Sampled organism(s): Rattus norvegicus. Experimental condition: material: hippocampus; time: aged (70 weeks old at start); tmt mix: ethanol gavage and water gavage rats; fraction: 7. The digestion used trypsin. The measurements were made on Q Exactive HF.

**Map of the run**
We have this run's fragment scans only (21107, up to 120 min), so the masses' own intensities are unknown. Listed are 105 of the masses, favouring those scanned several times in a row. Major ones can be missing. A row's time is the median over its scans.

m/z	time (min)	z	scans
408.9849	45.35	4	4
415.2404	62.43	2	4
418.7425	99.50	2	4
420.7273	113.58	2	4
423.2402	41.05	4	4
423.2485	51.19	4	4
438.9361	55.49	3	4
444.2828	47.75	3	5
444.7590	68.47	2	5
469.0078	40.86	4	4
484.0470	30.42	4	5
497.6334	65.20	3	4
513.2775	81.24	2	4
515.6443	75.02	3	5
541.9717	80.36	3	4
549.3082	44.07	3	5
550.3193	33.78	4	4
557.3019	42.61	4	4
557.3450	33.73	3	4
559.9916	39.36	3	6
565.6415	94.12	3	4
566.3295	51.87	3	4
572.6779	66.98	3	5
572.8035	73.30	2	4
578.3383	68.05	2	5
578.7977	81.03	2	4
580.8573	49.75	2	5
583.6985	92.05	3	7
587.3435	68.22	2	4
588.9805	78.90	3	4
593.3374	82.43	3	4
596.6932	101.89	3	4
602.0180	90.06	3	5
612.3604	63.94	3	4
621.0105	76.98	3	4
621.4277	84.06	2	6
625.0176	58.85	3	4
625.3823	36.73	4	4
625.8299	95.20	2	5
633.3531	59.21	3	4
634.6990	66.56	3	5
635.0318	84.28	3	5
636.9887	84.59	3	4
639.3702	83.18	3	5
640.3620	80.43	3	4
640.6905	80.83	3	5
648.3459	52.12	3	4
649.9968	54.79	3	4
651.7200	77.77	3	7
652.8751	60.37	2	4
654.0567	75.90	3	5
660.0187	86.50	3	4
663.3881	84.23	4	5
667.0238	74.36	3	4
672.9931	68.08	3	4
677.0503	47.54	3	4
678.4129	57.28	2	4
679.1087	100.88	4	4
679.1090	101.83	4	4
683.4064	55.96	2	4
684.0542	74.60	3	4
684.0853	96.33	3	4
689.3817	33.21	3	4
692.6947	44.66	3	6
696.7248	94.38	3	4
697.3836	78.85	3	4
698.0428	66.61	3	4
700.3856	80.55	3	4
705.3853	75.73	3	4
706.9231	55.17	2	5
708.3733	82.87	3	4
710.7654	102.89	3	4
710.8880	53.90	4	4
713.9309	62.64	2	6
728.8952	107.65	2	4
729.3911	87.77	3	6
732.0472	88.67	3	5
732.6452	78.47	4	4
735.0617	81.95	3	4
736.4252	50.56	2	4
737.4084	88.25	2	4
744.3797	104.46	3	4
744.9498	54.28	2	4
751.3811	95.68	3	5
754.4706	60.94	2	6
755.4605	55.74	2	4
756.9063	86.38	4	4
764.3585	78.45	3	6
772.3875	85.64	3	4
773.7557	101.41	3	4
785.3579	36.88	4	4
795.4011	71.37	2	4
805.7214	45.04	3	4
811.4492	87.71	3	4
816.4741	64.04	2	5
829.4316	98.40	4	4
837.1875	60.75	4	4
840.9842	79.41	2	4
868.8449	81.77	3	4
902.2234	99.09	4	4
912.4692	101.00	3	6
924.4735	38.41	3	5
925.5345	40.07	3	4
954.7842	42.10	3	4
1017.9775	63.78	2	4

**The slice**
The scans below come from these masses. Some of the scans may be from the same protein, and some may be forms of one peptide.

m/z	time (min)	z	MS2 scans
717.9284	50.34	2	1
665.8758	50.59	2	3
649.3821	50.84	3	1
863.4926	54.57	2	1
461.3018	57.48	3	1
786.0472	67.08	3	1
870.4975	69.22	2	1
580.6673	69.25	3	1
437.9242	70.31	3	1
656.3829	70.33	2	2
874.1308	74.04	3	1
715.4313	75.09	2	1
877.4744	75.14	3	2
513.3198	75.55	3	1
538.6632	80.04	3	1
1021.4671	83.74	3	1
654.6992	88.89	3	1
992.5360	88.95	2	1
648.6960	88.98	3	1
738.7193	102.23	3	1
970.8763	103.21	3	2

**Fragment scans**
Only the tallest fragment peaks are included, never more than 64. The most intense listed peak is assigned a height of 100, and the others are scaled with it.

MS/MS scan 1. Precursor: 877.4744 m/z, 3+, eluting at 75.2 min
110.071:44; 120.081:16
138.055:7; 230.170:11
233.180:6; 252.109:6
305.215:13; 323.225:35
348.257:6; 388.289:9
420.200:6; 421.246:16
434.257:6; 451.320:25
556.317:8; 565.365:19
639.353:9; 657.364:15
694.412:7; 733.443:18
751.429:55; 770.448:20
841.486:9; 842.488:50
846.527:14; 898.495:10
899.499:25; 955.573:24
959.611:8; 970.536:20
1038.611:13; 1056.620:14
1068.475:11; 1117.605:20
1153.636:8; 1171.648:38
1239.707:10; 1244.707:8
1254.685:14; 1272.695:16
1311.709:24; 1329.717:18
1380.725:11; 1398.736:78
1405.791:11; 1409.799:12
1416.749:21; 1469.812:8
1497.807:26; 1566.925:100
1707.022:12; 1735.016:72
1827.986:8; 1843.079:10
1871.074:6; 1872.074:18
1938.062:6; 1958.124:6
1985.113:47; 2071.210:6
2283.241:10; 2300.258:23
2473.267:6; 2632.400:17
Assignment: (+304.21)-NHTLALTDTGSVFAFGENK(+304.21) - near certain
Source protein: Protein RCC2 (Rcc2, F1LVV4)
Peak identities: 110.071 imm(H), 120.081 imm(F), 305.215 intact tag, 421.246 b5^2, 451.320 y1, 556.317 b2, 565.365 y2, 639.353 b3-H2O, 657.364 b3, 694.412 y3, 751.429 y4, 770.448 b4, 841.486 b5, 898.495 y5

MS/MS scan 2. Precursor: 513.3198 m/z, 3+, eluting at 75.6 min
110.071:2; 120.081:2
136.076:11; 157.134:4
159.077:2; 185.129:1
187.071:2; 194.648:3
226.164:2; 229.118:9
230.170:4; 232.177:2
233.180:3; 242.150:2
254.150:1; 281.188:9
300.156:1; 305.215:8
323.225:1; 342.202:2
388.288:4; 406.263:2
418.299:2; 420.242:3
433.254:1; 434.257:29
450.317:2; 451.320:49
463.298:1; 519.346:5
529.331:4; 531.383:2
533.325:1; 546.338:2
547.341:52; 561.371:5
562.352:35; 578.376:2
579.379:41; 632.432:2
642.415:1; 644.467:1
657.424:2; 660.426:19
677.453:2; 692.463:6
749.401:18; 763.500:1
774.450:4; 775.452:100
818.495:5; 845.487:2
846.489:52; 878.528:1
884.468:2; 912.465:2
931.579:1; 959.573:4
Assignment: (+304.21)-EILDALQK(+304.21) - near certain
Source protein: Spectrin repeat containing nuclear envelope protein 1 (Syne1, A0ABK0LEP2)
Peak identities: 157.134 internal AL-CO, 159.077 internal DA-CO, 185.129 internal AL, 187.071 internal DA, 226.164 y1^2, 229.118 internal LD, 242.150 internal LQ, 300.156 internal LDA, 305.215 intact tag, 342.202 internal ILD, 406.263 a1, 434.257 b1, 451.320 y1, 519.346 a2, 529.331 b2-H2O, 547.341 b2, 561.371 y2-H2O, 562.352 y2-NH3, 579.379 y2, 632.432 a3, 642.415 b3-H2O, 660.426 b3, 692.463 y3, 763.500 y4, 775.452 b4, 818.495 a5, 846.489 b5, 878.528 y5, 931.579 a6, 959.573 b6

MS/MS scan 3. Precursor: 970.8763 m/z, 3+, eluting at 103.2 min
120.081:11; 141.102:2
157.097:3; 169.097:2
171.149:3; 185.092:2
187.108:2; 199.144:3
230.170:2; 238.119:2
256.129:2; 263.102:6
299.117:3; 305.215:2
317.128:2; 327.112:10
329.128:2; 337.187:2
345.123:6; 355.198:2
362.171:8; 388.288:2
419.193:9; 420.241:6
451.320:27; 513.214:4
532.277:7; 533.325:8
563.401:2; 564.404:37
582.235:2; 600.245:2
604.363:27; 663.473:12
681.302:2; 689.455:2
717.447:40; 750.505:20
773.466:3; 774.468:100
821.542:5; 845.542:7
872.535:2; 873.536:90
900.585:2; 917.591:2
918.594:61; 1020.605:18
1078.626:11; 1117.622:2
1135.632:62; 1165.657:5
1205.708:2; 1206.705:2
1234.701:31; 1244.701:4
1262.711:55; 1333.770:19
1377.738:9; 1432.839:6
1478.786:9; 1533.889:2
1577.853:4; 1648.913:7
Assignment: (+304.21)-DIALGVFDVVVTDPSC(+57.02)PASVLK(+304.21) - near certain
Source protein: TP53-binding protein 1 (Tp53bp1, F1M842)
Peak identities: 120.081 imm(F), 141.102 internal PA-CO, 157.097 internal GV, 169.097 internal PA, 171.149 internal VV-CO, 185.092 internal PS, 187.108 internal SV, 199.144 internal VV, 238.119 internal PAS-H2O, 256.129 internal PAS, 263.102 internal FD, 305.215 intact tag, 327.112 internal PSC(+57.02)-H2O, 329.128 internal C(+57.02)PA, 345.123 internal PSC(+57.02), 355.198 internal PASV, 362.171 internal VFD, 419.193 internal GVFD, 420.241 b1, 451.320 y1, 513.214 internal PSC(+57.02)PA, 533.325 b2, 564.404 y2, 600.245 internal PSC(+57.02)PAS, 604.363 b3, 663.473 y3, 689.455 a4, 717.447 b4, 750.505 y4, 774.468 b5, 821.542 y5, 845.542 a6, 873.536 b6, 900.585 y6-H2O, 918.594 y6, 1020.605 b7, 1078.626 y7, 1117.622 b8-H2O, 1135.632 b8, 1165.657 y8, 1206.705 a9, 1234.701 b9, 1244.701 y9-H2O, 1262.711 y9, 1333.770 b10, 1377.738 y10, 1432.839 b11, 1478.786 y11, 1533.889 b12, 1577.853 y12, 1648.913 b13

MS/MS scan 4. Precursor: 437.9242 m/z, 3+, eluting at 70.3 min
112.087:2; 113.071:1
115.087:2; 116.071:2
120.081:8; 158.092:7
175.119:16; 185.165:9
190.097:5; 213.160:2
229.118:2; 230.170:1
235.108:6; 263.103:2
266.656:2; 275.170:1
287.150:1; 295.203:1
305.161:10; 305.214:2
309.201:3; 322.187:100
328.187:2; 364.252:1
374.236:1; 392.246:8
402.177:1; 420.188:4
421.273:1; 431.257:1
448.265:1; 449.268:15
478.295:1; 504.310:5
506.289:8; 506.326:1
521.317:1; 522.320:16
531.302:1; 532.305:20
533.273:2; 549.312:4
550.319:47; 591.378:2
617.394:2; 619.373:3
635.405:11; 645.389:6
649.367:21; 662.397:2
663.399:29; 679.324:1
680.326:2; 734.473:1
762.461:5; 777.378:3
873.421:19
Assignment: (+304.21)-SGTLVIDFR - near certain
Source protein: Neurofascin (Nfasc, P97685)
Peak identities: 112.087 imm(R-NH3), 120.081 imm(F), 158.092 y1-NH3, 175.119 y1, 185.165 internal LV-CO, 213.160 internal LV, 229.118 internal ID, 235.108 internal DF-CO, 263.103 internal DF, 305.161 y2-NH3, 305.214 intact tag, 322.187 y2, 328.187 internal VID, 364.252 a1, 392.246 b1, 420.188 y3-NH3, 421.273 a2, 431.257 b2-H2O, 449.268 b2, 522.320 a3, 532.305 b3-H2O, 533.273 y4-NH3, 550.319 b3, 635.405 a4, 645.389 b4-H2O, 649.367 y5, 663.399 b4, 734.473 a5, 762.461 b5

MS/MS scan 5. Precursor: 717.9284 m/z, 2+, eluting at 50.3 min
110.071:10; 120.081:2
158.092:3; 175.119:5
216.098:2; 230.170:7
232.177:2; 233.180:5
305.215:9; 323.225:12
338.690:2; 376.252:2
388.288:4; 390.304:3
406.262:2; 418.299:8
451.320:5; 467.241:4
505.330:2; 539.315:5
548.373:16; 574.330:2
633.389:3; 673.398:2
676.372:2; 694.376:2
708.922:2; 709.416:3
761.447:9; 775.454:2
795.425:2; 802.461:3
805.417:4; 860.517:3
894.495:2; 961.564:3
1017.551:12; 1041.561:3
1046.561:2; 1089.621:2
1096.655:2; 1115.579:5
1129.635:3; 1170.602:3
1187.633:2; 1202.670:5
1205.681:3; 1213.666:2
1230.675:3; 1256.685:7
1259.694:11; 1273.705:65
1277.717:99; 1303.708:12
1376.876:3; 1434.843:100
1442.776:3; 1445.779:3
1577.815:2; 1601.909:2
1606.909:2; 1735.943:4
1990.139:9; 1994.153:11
Assignment: (+304.21)-LSQQVTQLGR at M+1 - very likely
Source protein: Spectrin repeat containing nuclear envelope protein 1 (Syne1, A0ABK0LEP2)
Peak identities: 158.092 y1-NH3, 175.119 y1, 305.215 intact tag, 390.304 a1, 418.299 b1, 505.330 b2, 574.330 y5, 633.389 b3, 673.398 y6, 761.447 b4, 860.517 b5, 961.564 b6, 1089.621 b7

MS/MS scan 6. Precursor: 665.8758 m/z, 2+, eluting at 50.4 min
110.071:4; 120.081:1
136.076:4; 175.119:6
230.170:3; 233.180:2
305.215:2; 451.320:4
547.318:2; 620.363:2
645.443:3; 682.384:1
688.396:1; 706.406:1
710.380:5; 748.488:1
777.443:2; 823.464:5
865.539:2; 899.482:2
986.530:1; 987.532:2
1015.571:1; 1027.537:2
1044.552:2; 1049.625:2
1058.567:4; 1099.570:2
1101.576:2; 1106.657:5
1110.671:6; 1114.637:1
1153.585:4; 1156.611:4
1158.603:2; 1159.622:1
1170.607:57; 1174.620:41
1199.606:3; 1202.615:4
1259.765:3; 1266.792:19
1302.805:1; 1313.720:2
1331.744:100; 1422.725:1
Assignment: (+304.21)-QNYLYAVR - very likely
Source protein: NADH dehydrogenase [ubiquinone] 1 subunit C2 (Ndufc2, A6I691)
Peak identities: 136.076 imm(Y), 175.119 y1, 305.215 intact tag, 547.318 b2, 682.384 a3, 710.380 b3, 823.464 b4, 986.530 b5

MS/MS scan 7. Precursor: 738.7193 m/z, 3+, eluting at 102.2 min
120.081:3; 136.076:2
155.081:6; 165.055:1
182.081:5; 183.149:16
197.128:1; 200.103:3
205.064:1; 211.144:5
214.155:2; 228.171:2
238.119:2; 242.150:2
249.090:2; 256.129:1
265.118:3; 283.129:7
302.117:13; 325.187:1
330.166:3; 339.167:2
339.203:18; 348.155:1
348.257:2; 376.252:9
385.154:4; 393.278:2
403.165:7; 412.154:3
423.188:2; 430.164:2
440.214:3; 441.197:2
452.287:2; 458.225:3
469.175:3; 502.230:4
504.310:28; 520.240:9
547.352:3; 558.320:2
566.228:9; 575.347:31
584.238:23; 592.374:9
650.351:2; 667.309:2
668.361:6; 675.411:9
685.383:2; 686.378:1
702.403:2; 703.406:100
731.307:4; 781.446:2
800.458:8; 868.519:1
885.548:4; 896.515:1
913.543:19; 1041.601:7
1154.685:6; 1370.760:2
Assignment: (+304.21)-AQAQPIQLTDLFPGM(+15.99)TY - near certain
Source protein: Neurofascin (Nfasc, P97685)
Peak identities: 120.081 imm(F), 136.076 imm(Y), 155.081 internal PG, 182.081 y1, 183.149 internal PI-CO, 200.103 internal QA, 205.064 internal GM(+15.99), 211.144 internal PI, 214.155 internal IQ-CO, 242.150 internal IQ, 249.090 internal M(+15.99)T, 265.118 y2-H2O, 283.129 y2, 302.117 internal PGM(+15.99), 330.166 internal LTD, 339.203 internal QPI, 348.257 a1, 376.252 b1, 403.165 internal PGM(+15.99)T, 412.154 y3-H2O, 423.188 y4-CH4SO, 430.164 y3, 452.287 internal PIQL, 458.225 internal QLTD, 469.175 y4-H2O, 504.310 b2, 520.240 y5-CH4SO, 547.352 a3, 558.320 b3-NH3, 566.228 y5-H2O, 575.347 b3, 584.238 y5, 667.309 y6-CH4SO, 668.361 internal PIQLTD, 675.411 a4, 686.378 b4-NH3, 703.406 b4, 731.307 y6, 800.458 b5, 885.548 a6, 896.515 b6-NH3, 913.543 b6, 1041.601 b7, 1154.685 b8, 1370.760 b10

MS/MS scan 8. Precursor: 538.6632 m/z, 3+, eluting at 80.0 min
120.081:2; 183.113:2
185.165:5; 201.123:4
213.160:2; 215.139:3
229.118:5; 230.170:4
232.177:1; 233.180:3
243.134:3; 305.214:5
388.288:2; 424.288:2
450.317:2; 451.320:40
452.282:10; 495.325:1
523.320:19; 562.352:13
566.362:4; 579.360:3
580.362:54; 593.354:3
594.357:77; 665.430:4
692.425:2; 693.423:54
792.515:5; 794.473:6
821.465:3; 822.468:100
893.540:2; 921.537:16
Assignment: (+304.21)-FAAVEVLEK(+304.21) - near certain
Source protein: Vesicular inhibitory amino acid transporter (Slc32a1, O35458)
Peak identities: 120.081 imm(F), 185.165 internal VL-CO, 201.123 internal VE-CO, 213.160 internal VL, 215.139 internal LE-CO, 229.118 internal VE, 243.134 internal LE, 305.214 intact tag, 424.288 a1, 451.320 y1, 452.282 b1, 495.325 a2, 523.320 b2, 562.352 y2-H2O, 566.362 a3, 580.362 y2, 594.357 b3, 665.430 a4, 693.423 b4, 792.515 y4, 794.473 a5, 822.468 b5, 893.540 a6, 921.537 b6

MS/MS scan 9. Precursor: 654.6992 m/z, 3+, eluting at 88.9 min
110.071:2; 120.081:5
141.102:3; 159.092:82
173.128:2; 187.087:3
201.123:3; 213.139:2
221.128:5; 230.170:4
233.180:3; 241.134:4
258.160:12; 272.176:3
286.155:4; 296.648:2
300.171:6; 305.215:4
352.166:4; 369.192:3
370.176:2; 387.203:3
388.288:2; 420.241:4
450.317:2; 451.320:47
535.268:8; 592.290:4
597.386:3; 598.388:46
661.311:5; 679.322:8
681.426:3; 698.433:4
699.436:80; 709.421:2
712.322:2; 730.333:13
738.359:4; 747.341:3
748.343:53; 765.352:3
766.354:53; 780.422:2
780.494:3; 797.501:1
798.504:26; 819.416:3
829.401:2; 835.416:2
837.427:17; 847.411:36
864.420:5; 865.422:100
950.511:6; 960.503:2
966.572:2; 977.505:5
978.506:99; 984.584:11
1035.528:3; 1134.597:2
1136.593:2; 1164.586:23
Assignment: (+304.21)-DDGSSVIWVTFK(+304.21) - near certain
Source protein: Coactosin-like protein (Cotl1, B0BNA5)
Peak identities: 120.081 imm(F), 159.092 imm(W), 173.128 internal VT-CO, 201.123 internal VT, 258.160 internal WV-CO, 272.176 internal IW-CO, 286.155 internal WV, 300.171 internal IW, 305.215 intact tag, 369.192 internal WVT-H2O, 387.203 internal WVT, 420.241 b1, 451.320 y1, 535.268 b2, 592.290 b3, 598.388 y2, 661.311 b4-H2O, 679.322 b4, 681.426 y3-H2O, 699.436 y3, 738.359 a5, 748.343 b5-H2O, 766.354 b5, 780.494 y4-H2O, 798.504 y4, 837.427 a6, 847.411 b6-H2O, 865.422 b6, 950.511 a7, 960.503 b7-H2O, 966.572 y5-H2O, 978.506 b7, 984.584 y5, 1136.593 a8, 1164.586 b8

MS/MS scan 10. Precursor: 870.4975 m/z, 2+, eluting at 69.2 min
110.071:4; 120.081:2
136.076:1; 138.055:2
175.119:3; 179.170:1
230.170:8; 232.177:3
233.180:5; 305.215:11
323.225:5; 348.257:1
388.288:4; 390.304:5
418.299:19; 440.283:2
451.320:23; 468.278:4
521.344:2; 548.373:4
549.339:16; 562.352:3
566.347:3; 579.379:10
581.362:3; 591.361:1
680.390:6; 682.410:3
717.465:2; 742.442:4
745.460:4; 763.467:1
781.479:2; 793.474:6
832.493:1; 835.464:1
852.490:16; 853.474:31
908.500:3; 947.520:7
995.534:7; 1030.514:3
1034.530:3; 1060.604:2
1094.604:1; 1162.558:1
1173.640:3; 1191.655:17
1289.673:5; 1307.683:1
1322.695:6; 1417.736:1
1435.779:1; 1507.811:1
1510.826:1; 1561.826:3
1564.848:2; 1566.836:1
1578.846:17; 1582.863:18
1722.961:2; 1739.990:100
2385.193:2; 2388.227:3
Assignment: (+304.21)-LMPVSDINDK(+304.21) - near certain
Source protein: Amidophosphoribosyltransferase (Ppat, P35433)
Peak identities: 305.215 intact tag, 390.304 a1, 418.299 b1, 451.320 y1, 521.344 a2, 549.339 b2, 566.347 y2, 680.390 y3, 717.465 a4, 745.460 b4, 793.474 y4, 832.493 b5, 908.500 y5, 947.520 b6, 995.534 y6, 1060.604 b7, 1094.604 y7, 1173.640 y8-H2O, 1191.655 y8, 1289.673 b9, 1322.695 y9, 1739.990 parent

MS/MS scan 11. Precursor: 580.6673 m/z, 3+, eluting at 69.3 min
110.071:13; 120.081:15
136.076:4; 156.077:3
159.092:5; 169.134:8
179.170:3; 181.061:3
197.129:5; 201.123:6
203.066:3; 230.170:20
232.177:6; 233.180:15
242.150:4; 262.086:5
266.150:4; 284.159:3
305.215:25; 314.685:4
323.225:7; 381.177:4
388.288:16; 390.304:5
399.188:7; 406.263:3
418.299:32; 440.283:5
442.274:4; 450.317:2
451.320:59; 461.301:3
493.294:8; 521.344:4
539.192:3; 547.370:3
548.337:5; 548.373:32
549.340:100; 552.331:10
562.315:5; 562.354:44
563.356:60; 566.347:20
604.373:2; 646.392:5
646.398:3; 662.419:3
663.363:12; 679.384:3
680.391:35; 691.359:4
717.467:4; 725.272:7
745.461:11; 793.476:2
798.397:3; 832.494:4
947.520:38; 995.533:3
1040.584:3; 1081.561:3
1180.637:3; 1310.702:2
Same neutral mass as scan 10, in a different charge state and at about the same time. Recurring here: scan 10's b4, b5, b6, y1, y2, y3, y4 and y6.
Assignment: (+304.21)-LMPVSDINDK(+304.21) - near certain
Source protein: Amidophosphoribosyltransferase (Ppat, P35433)
Peak identities: 169.134 internal PV-CO, 197.129 internal PV, 203.066 internal SD, 266.150 internal PVS-H2O, 284.159 internal PVS, 305.215 intact tag, 390.304 a1, 399.188 internal PVSD, 418.299 b1, 451.320 y1, 521.344 a2, 548.337 y2-H2O, 549.340 b2, 566.347 y2, 646.392 b3, 663.363 y3-NH3, 680.391 y3, 717.467 a4, 745.461 b4, 793.476 y4, 832.494 b5, 947.520 b6, 995.533 y6

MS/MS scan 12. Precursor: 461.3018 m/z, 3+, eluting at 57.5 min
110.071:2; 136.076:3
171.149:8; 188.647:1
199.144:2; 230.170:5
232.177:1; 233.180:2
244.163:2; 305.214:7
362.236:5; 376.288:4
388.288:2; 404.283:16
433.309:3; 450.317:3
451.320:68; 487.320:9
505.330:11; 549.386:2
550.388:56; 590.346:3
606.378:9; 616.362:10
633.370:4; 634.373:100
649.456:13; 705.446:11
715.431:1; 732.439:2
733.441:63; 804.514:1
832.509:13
Assignment: (+304.21)-VTEVVVK(+304.21) - near certain
Source protein: Clusterin (Clu, P05371)
Peak identities: 171.149 internal VV-CO, 199.144 internal VV, 305.214 intact tag, 376.288 a1, 404.283 b1, 433.309 y1-H2O, 451.320 y1, 487.320 b2-H2O, 505.330 b2, 550.388 y2, 606.378 a3, 616.362 b3-H2O, 634.373 b3, 649.456 y3, 705.446 a4, 715.431 b4-H2O, 733.441 b4, 804.514 a5, 832.509 b5

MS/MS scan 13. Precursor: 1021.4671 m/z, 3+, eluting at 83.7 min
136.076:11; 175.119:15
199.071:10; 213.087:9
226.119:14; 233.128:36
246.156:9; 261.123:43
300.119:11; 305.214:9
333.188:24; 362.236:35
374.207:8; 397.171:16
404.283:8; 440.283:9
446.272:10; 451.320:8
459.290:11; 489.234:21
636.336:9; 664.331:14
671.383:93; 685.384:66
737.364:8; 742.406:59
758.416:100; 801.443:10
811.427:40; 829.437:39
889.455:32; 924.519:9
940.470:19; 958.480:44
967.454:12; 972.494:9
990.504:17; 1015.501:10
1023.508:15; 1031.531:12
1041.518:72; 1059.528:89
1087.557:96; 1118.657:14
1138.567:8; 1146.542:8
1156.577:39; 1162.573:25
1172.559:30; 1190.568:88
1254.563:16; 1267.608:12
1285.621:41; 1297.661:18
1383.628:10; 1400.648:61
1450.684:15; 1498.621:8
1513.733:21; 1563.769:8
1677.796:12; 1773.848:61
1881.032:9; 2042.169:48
Assignment: no reliable match

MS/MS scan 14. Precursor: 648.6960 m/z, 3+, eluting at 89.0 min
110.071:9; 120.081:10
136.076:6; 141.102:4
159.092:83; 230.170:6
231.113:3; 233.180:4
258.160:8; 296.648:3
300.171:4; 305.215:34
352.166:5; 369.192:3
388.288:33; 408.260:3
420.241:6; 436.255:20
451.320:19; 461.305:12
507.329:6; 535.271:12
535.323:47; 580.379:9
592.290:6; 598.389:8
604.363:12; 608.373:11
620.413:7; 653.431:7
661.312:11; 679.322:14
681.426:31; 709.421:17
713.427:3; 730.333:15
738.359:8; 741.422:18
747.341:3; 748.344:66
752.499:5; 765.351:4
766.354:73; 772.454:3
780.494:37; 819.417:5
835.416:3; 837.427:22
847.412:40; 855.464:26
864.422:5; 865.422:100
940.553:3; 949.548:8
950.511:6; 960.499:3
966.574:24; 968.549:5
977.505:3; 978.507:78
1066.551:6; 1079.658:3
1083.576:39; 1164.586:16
Relative to scan 9, this peptide measures about 18.01 Da lighter. Recurring here: that scan's b3, b4, b5, b6, b7, b8, y1 and y2. Moved by the same mass: that scan's y3 to 681.426, y4 to 780.494, y5 to 966.574.
Assignment: (+304.21)-DDGSSVIWVT(-18.01)FK(+304.21) - very likely
Source protein: Coactosin-like protein (Cotl1, B0BNA5)
Peak identities: 120.081 imm(F), 159.092 imm(W), 231.113 internal T(-18.01)F, 300.171 internal IW, 305.215 intact tag, 369.192 internal WVT(-18.01), 420.241 b1, 451.320 y1, 535.271 b2, 580.379 y2-H2O, 592.290 b3, 598.389 y2, 661.312 b4-H2O, 679.322 b4, 681.426 y3, 738.359 a5, 748.344 b5-H2O, 766.354 b5, 780.494 y4, 837.427 a6, 847.412 b6-H2O, 865.422 b6, 949.548 y5-NH3, 950.511 a7, 960.499 b7-H2O, 966.574 y5, 978.507 b7, 1079.658 y6, 1164.586 b8

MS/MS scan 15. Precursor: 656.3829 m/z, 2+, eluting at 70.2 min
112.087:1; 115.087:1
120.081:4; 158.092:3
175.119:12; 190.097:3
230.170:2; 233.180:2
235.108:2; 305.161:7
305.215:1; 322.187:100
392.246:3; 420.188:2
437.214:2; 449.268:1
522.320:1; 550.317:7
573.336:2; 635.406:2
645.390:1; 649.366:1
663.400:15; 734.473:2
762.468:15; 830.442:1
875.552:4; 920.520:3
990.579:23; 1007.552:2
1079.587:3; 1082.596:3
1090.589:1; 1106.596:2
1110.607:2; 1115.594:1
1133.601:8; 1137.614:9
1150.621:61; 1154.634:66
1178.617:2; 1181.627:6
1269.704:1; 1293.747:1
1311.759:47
The same neutral mass as scan 4, at another charge and at about the same time. Recurring here: that scan's b1, b2, b3, b4, b5, y1, y2 and y5.
Assignment: (+304.21)-SGTLVIDFR - near certain
Source protein: Neurofascin (Nfasc, P97685)
Peak identities: 112.087 imm(R-NH3), 120.081 imm(F), 158.092 y1-NH3, 175.119 y1, 305.161 y2-NH3, 305.215 intact tag, 322.187 y2, 392.246 b1, 420.188 y3-NH3, 437.214 y3, 449.268 b2, 522.320 a3, 550.317 b3, 635.406 a4, 645.390 b4-H2O, 649.366 y5, 663.400 b4, 734.473 a5, 762.468 b5, 875.552 b6, 920.520 y8, 990.579 b7, 1311.759 parent

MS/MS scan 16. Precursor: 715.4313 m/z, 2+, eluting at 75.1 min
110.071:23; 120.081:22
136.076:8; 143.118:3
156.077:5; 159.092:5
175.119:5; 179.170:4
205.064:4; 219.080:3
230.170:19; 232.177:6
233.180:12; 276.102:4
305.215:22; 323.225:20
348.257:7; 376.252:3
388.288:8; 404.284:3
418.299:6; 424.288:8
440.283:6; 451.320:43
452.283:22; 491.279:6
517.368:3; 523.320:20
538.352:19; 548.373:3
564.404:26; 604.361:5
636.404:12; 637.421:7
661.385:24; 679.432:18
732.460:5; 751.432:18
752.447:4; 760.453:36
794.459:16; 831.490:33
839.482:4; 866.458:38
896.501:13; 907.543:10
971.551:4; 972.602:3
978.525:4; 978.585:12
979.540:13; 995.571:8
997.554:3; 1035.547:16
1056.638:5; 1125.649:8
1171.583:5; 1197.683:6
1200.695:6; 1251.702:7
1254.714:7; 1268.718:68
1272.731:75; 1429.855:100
Assignment: (+304.21)-FAIDDLK(+304.21) - near certain
Source protein: Spectrin repeat containing nuclear envelope protein 1 (Syne1, A0ABK0LEP2)
Peak identities: 120.081 imm(F), 305.215 intact tag, 424.288 a1, 451.320 y1, 452.283 b1, 523.320 b2, 564.404 y2, 636.404 b3, 679.432 y3, 751.432 b4, 794.459 y4, 866.458 b5, 907.543 y5, 978.585 y6, 979.540 b6, 1429.855 parent

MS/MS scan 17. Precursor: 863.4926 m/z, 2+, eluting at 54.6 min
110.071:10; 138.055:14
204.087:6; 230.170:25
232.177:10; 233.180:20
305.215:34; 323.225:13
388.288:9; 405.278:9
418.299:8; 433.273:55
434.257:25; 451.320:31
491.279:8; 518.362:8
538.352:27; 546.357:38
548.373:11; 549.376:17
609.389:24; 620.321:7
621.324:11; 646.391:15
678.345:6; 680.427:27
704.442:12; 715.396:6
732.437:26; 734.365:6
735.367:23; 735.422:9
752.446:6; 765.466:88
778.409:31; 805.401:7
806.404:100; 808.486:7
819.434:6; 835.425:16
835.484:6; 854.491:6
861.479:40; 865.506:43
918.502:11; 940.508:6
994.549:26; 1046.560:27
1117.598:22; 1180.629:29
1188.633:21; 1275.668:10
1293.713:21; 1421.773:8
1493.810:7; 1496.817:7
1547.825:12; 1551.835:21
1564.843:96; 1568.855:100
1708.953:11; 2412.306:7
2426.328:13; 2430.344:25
Assignment: (+304.21)-QLWEGQAASK(+304.21) - near certain
Source protein: Spectrin repeat containing nuclear envelope protein 1 (Syne1, A0ABK0LEP2)
Peak identities: 305.215 intact tag, 405.278 a1, 433.273 b1, 451.320 y1, 518.362 a2, 538.352 y2, 546.357 b2, 609.389 y3, 680.427 y4, 704.442 a3, 732.437 b3, 808.486 y5, 854.491 parent-H2O^2, 861.479 b4, 865.506 y6, 918.502 b5, 994.549 y7, 1046.560 b6, 1117.598 b7, 1180.629 y8, 1188.633 b8, 1275.668 b9, 1293.713 y9

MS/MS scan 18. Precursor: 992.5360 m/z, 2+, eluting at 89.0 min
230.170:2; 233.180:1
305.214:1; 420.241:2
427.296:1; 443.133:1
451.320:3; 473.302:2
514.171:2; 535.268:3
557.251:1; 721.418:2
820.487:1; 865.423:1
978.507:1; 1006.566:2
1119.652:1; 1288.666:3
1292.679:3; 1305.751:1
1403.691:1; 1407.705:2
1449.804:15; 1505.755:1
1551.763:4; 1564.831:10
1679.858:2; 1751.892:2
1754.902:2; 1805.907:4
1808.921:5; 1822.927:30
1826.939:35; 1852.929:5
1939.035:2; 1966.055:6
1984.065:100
Assignment: unassigned

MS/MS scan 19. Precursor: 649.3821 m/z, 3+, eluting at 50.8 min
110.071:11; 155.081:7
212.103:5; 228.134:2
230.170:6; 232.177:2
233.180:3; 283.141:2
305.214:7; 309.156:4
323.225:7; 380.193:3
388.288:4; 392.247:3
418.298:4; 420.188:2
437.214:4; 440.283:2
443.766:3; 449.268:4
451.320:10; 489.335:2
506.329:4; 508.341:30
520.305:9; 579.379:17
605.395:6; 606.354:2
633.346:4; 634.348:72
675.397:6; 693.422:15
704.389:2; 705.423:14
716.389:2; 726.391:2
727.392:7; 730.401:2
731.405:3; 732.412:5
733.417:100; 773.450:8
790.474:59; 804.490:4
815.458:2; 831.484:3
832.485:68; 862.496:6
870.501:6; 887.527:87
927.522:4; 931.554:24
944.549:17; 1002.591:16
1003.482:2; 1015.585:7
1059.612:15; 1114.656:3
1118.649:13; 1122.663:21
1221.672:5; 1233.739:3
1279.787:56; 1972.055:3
Assignment: (+304.21)-SGANVVVAGPPNAGK(+304.21) - near certain
Source protein: 5-taurinomethyluridine-[tRNA] synthase subunit GTPB3, mitochondrial (Gtpbp3, Q5PQQ1)
Peak identities: 155.081 internal GP, 212.103 internal PN, 228.134 internal VAG, 283.141 internal PNA, 305.214 intact tag, 309.156 internal PPN, 380.193 internal PPNA, 392.247 b1, 437.214 internal PPNAG, 449.268 b2, 451.320 y1, 508.341 y2, 520.305 b3, 579.379 y3, 606.354 a4, 634.348 b4, 693.422 y4, 705.423 a5, 716.389 b5-NH3, 733.417 b5, 773.450 y5-NH3, 790.474 y5, 804.490 a6, 815.458 b6-NH3, 832.485 b6, 870.501 y6-NH3, 887.527 y6, 927.522 y7-NH3, 931.554 b7, 944.549 y7, 1002.591 b8, 1015.585 y8, 1059.612 b9, 1114.656 y9

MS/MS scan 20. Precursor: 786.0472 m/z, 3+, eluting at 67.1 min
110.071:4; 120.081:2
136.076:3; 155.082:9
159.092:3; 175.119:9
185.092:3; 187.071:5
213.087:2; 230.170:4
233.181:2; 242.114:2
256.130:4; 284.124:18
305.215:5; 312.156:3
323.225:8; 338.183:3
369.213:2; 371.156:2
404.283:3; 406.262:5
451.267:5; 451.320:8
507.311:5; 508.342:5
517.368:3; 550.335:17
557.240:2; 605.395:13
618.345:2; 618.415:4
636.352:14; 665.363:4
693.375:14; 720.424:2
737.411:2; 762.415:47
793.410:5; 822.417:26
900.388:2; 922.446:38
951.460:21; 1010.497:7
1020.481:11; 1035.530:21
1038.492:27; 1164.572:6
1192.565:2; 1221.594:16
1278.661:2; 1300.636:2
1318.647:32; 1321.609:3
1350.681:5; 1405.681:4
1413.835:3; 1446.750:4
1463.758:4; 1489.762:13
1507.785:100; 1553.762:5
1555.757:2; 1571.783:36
Assignment: (+304.21)-TTEGEESPGELC(+57.02)PDVLYR - near certain
Source protein: Protein misato homolog 1 (Msto1, A6J6B0)
Peak identities: 136.076 imm(Y), 155.082 internal PG, 175.119 y1, 185.092 internal SP, 187.071 internal EG, 213.087 internal PD, 242.114 internal SPG, 284.124 internal PGE, 305.215 intact tag, 312.156 internal PDV, 338.183 y2, 371.156 internal ESPG, 406.262 b1, 451.267 y3, 507.311 b2, 550.335 y4, 557.240 internal PGELC(+57.02), 618.345 b3-H2O, 636.352 b3, 665.363 y5, 693.375 b4, 762.415 y6, 822.417 b5, 922.446 y7, 951.460 b6, 1010.497 a7, 1020.481 b7-H2O, 1035.530 y8, 1038.492 b7, 1164.572 y9, 1192.565 b9, 1221.594 y10, 1300.636 y11-H2O, 1318.647 y11, 1321.609 b10, 1405.681 y12

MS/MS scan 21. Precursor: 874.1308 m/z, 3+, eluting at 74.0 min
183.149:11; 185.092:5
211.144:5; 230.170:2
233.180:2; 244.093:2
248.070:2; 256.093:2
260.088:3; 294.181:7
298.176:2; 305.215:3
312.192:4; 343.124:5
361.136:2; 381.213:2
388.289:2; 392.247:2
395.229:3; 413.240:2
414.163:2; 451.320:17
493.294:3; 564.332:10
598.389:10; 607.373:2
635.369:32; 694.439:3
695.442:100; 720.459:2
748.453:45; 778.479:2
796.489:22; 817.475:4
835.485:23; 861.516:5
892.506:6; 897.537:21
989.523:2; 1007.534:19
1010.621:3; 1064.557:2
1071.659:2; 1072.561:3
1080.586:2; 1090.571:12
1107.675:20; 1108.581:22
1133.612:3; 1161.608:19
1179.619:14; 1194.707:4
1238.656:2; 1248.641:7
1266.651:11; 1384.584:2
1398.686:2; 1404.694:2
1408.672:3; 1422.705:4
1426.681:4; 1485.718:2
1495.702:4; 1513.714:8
Assignment: (+304.21)-STAALSGDTASC(+57.02)SPITTPFK(+304.21) - near certain
Source protein: Microtubule-associated protein 7 (Map7, A0ABK0L9L9)
Peak identities: 183.149 internal PI-CO, 185.092 internal SP, 211.144 internal PI, 248.070 internal SC(+57.02), 260.088 internal SGD, 294.181 internal PIT-H2O, 298.176 internal SPI, 305.215 intact tag, 312.192 internal PIT, 361.136 internal SGDT, 392.247 b1, 413.240 internal PITT, 451.320 y1, 493.294 b2, 564.332 b3, 598.389 y2, 607.373 a4, 635.369 b4, 695.442 y3, 720.459 a5, 748.453 b5, 778.479 y4-H2O, 796.489 y4, 817.475 b6-H2O, 835.485 b6, 892.506 b7, 897.537 y5, 989.523 b8-H2O, 1007.534 b8, 1010.621 y6, 1064.557 y18^2, 1080.586 a9, 1090.571 b9-H2O, 1107.675 y7, 1108.581 b9, 1161.608 b10-H2O, 1179.619 b10, 1194.707 y8, 1238.656 a11, 1248.641 b11-H2O, 1266.651 b11, 1398.686 a12, 1408.672 b12-H2O, 1426.681 b12, 1485.718 a13, 1495.702 b13-H2O, 1513.714 b13

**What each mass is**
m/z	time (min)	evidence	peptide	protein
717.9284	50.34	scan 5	(+304.21)-LSQQVTQLGR at M+1	Syne1
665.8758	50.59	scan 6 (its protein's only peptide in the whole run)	(+304.21)-QNYLYAVR	Ndufc2 (rests on one peptide)
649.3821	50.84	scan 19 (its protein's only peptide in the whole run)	(+304.21)-SGANVVVAGPPNAGK(+304.21)	Gtpbp3 (rests on one peptide)
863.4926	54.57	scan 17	(+304.21)-QLWEGQAASK(+304.21)	Syne1
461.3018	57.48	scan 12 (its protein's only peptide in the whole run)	(+304.21)-VTEVVVK(+304.21)	Clu (rests on one peptide)
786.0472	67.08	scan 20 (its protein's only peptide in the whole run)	(+304.21)-TTEGEESPGELC(+57.02)PDVLYR	Msto1 (rests on one peptide)
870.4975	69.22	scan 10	(+304.21)-LMPVSDINDK(+304.21)	Ppat
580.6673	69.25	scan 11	(+304.21)-LMPVSDINDK(+304.21)	Ppat
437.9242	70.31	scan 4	(+304.21)-SGTLVIDFR	Nfasc
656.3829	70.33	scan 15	(+304.21)-SGTLVIDFR	Nfasc
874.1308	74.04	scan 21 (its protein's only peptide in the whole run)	(+304.21)-STAALSGDTASC(+57.02)SPITTPFK(+304.21)	Map7 (rests on one peptide)
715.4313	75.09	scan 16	(+304.21)-FAIDDLK(+304.21)	Syne1
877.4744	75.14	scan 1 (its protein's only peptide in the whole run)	(+304.21)-NHTLALTDTGSVFAFGENK(+304.21)	Rcc2 (rests on one peptide)
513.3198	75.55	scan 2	(+304.21)-EILDALQK(+304.21)	Syne1
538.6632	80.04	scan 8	(+304.21)-FAAVEVLEK(+304.21)	Slc32a1
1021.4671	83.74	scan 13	not assigned	-
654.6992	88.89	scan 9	(+304.21)-DDGSSVIWVTFK(+304.21)	Cotl1
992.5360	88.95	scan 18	not assigned	-
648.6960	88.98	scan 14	(+304.21)-DDGSSVIWVT(-18.01)FK(+304.21)	Cotl1
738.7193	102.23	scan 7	(+304.21)-AQAQPIQLTDLFPGM(+15.99)TY	Nfasc
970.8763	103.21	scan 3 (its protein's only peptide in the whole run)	(+304.21)-DIALGVFDVVVTDPSC(+57.02)PASVLK(+304.21)	Tp53bp1 (rests on one peptide)

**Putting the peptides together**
- Scans 2, 5, 16 and 17: 4 peptides of Spectrin repeat containing nuclear envelope protein 1 (Syne1, A0ABK0LEP2). These scans cover residues 2992-2999, 3227-3236, 4278-4284 and 5590-5599 of its 8820 residues.
- Scans 4, 7 and 15: 2 peptides of Neurofascin (Nfasc, P97685). These scans cover residues 96-104 and 1057-1073 of its 1240 residues.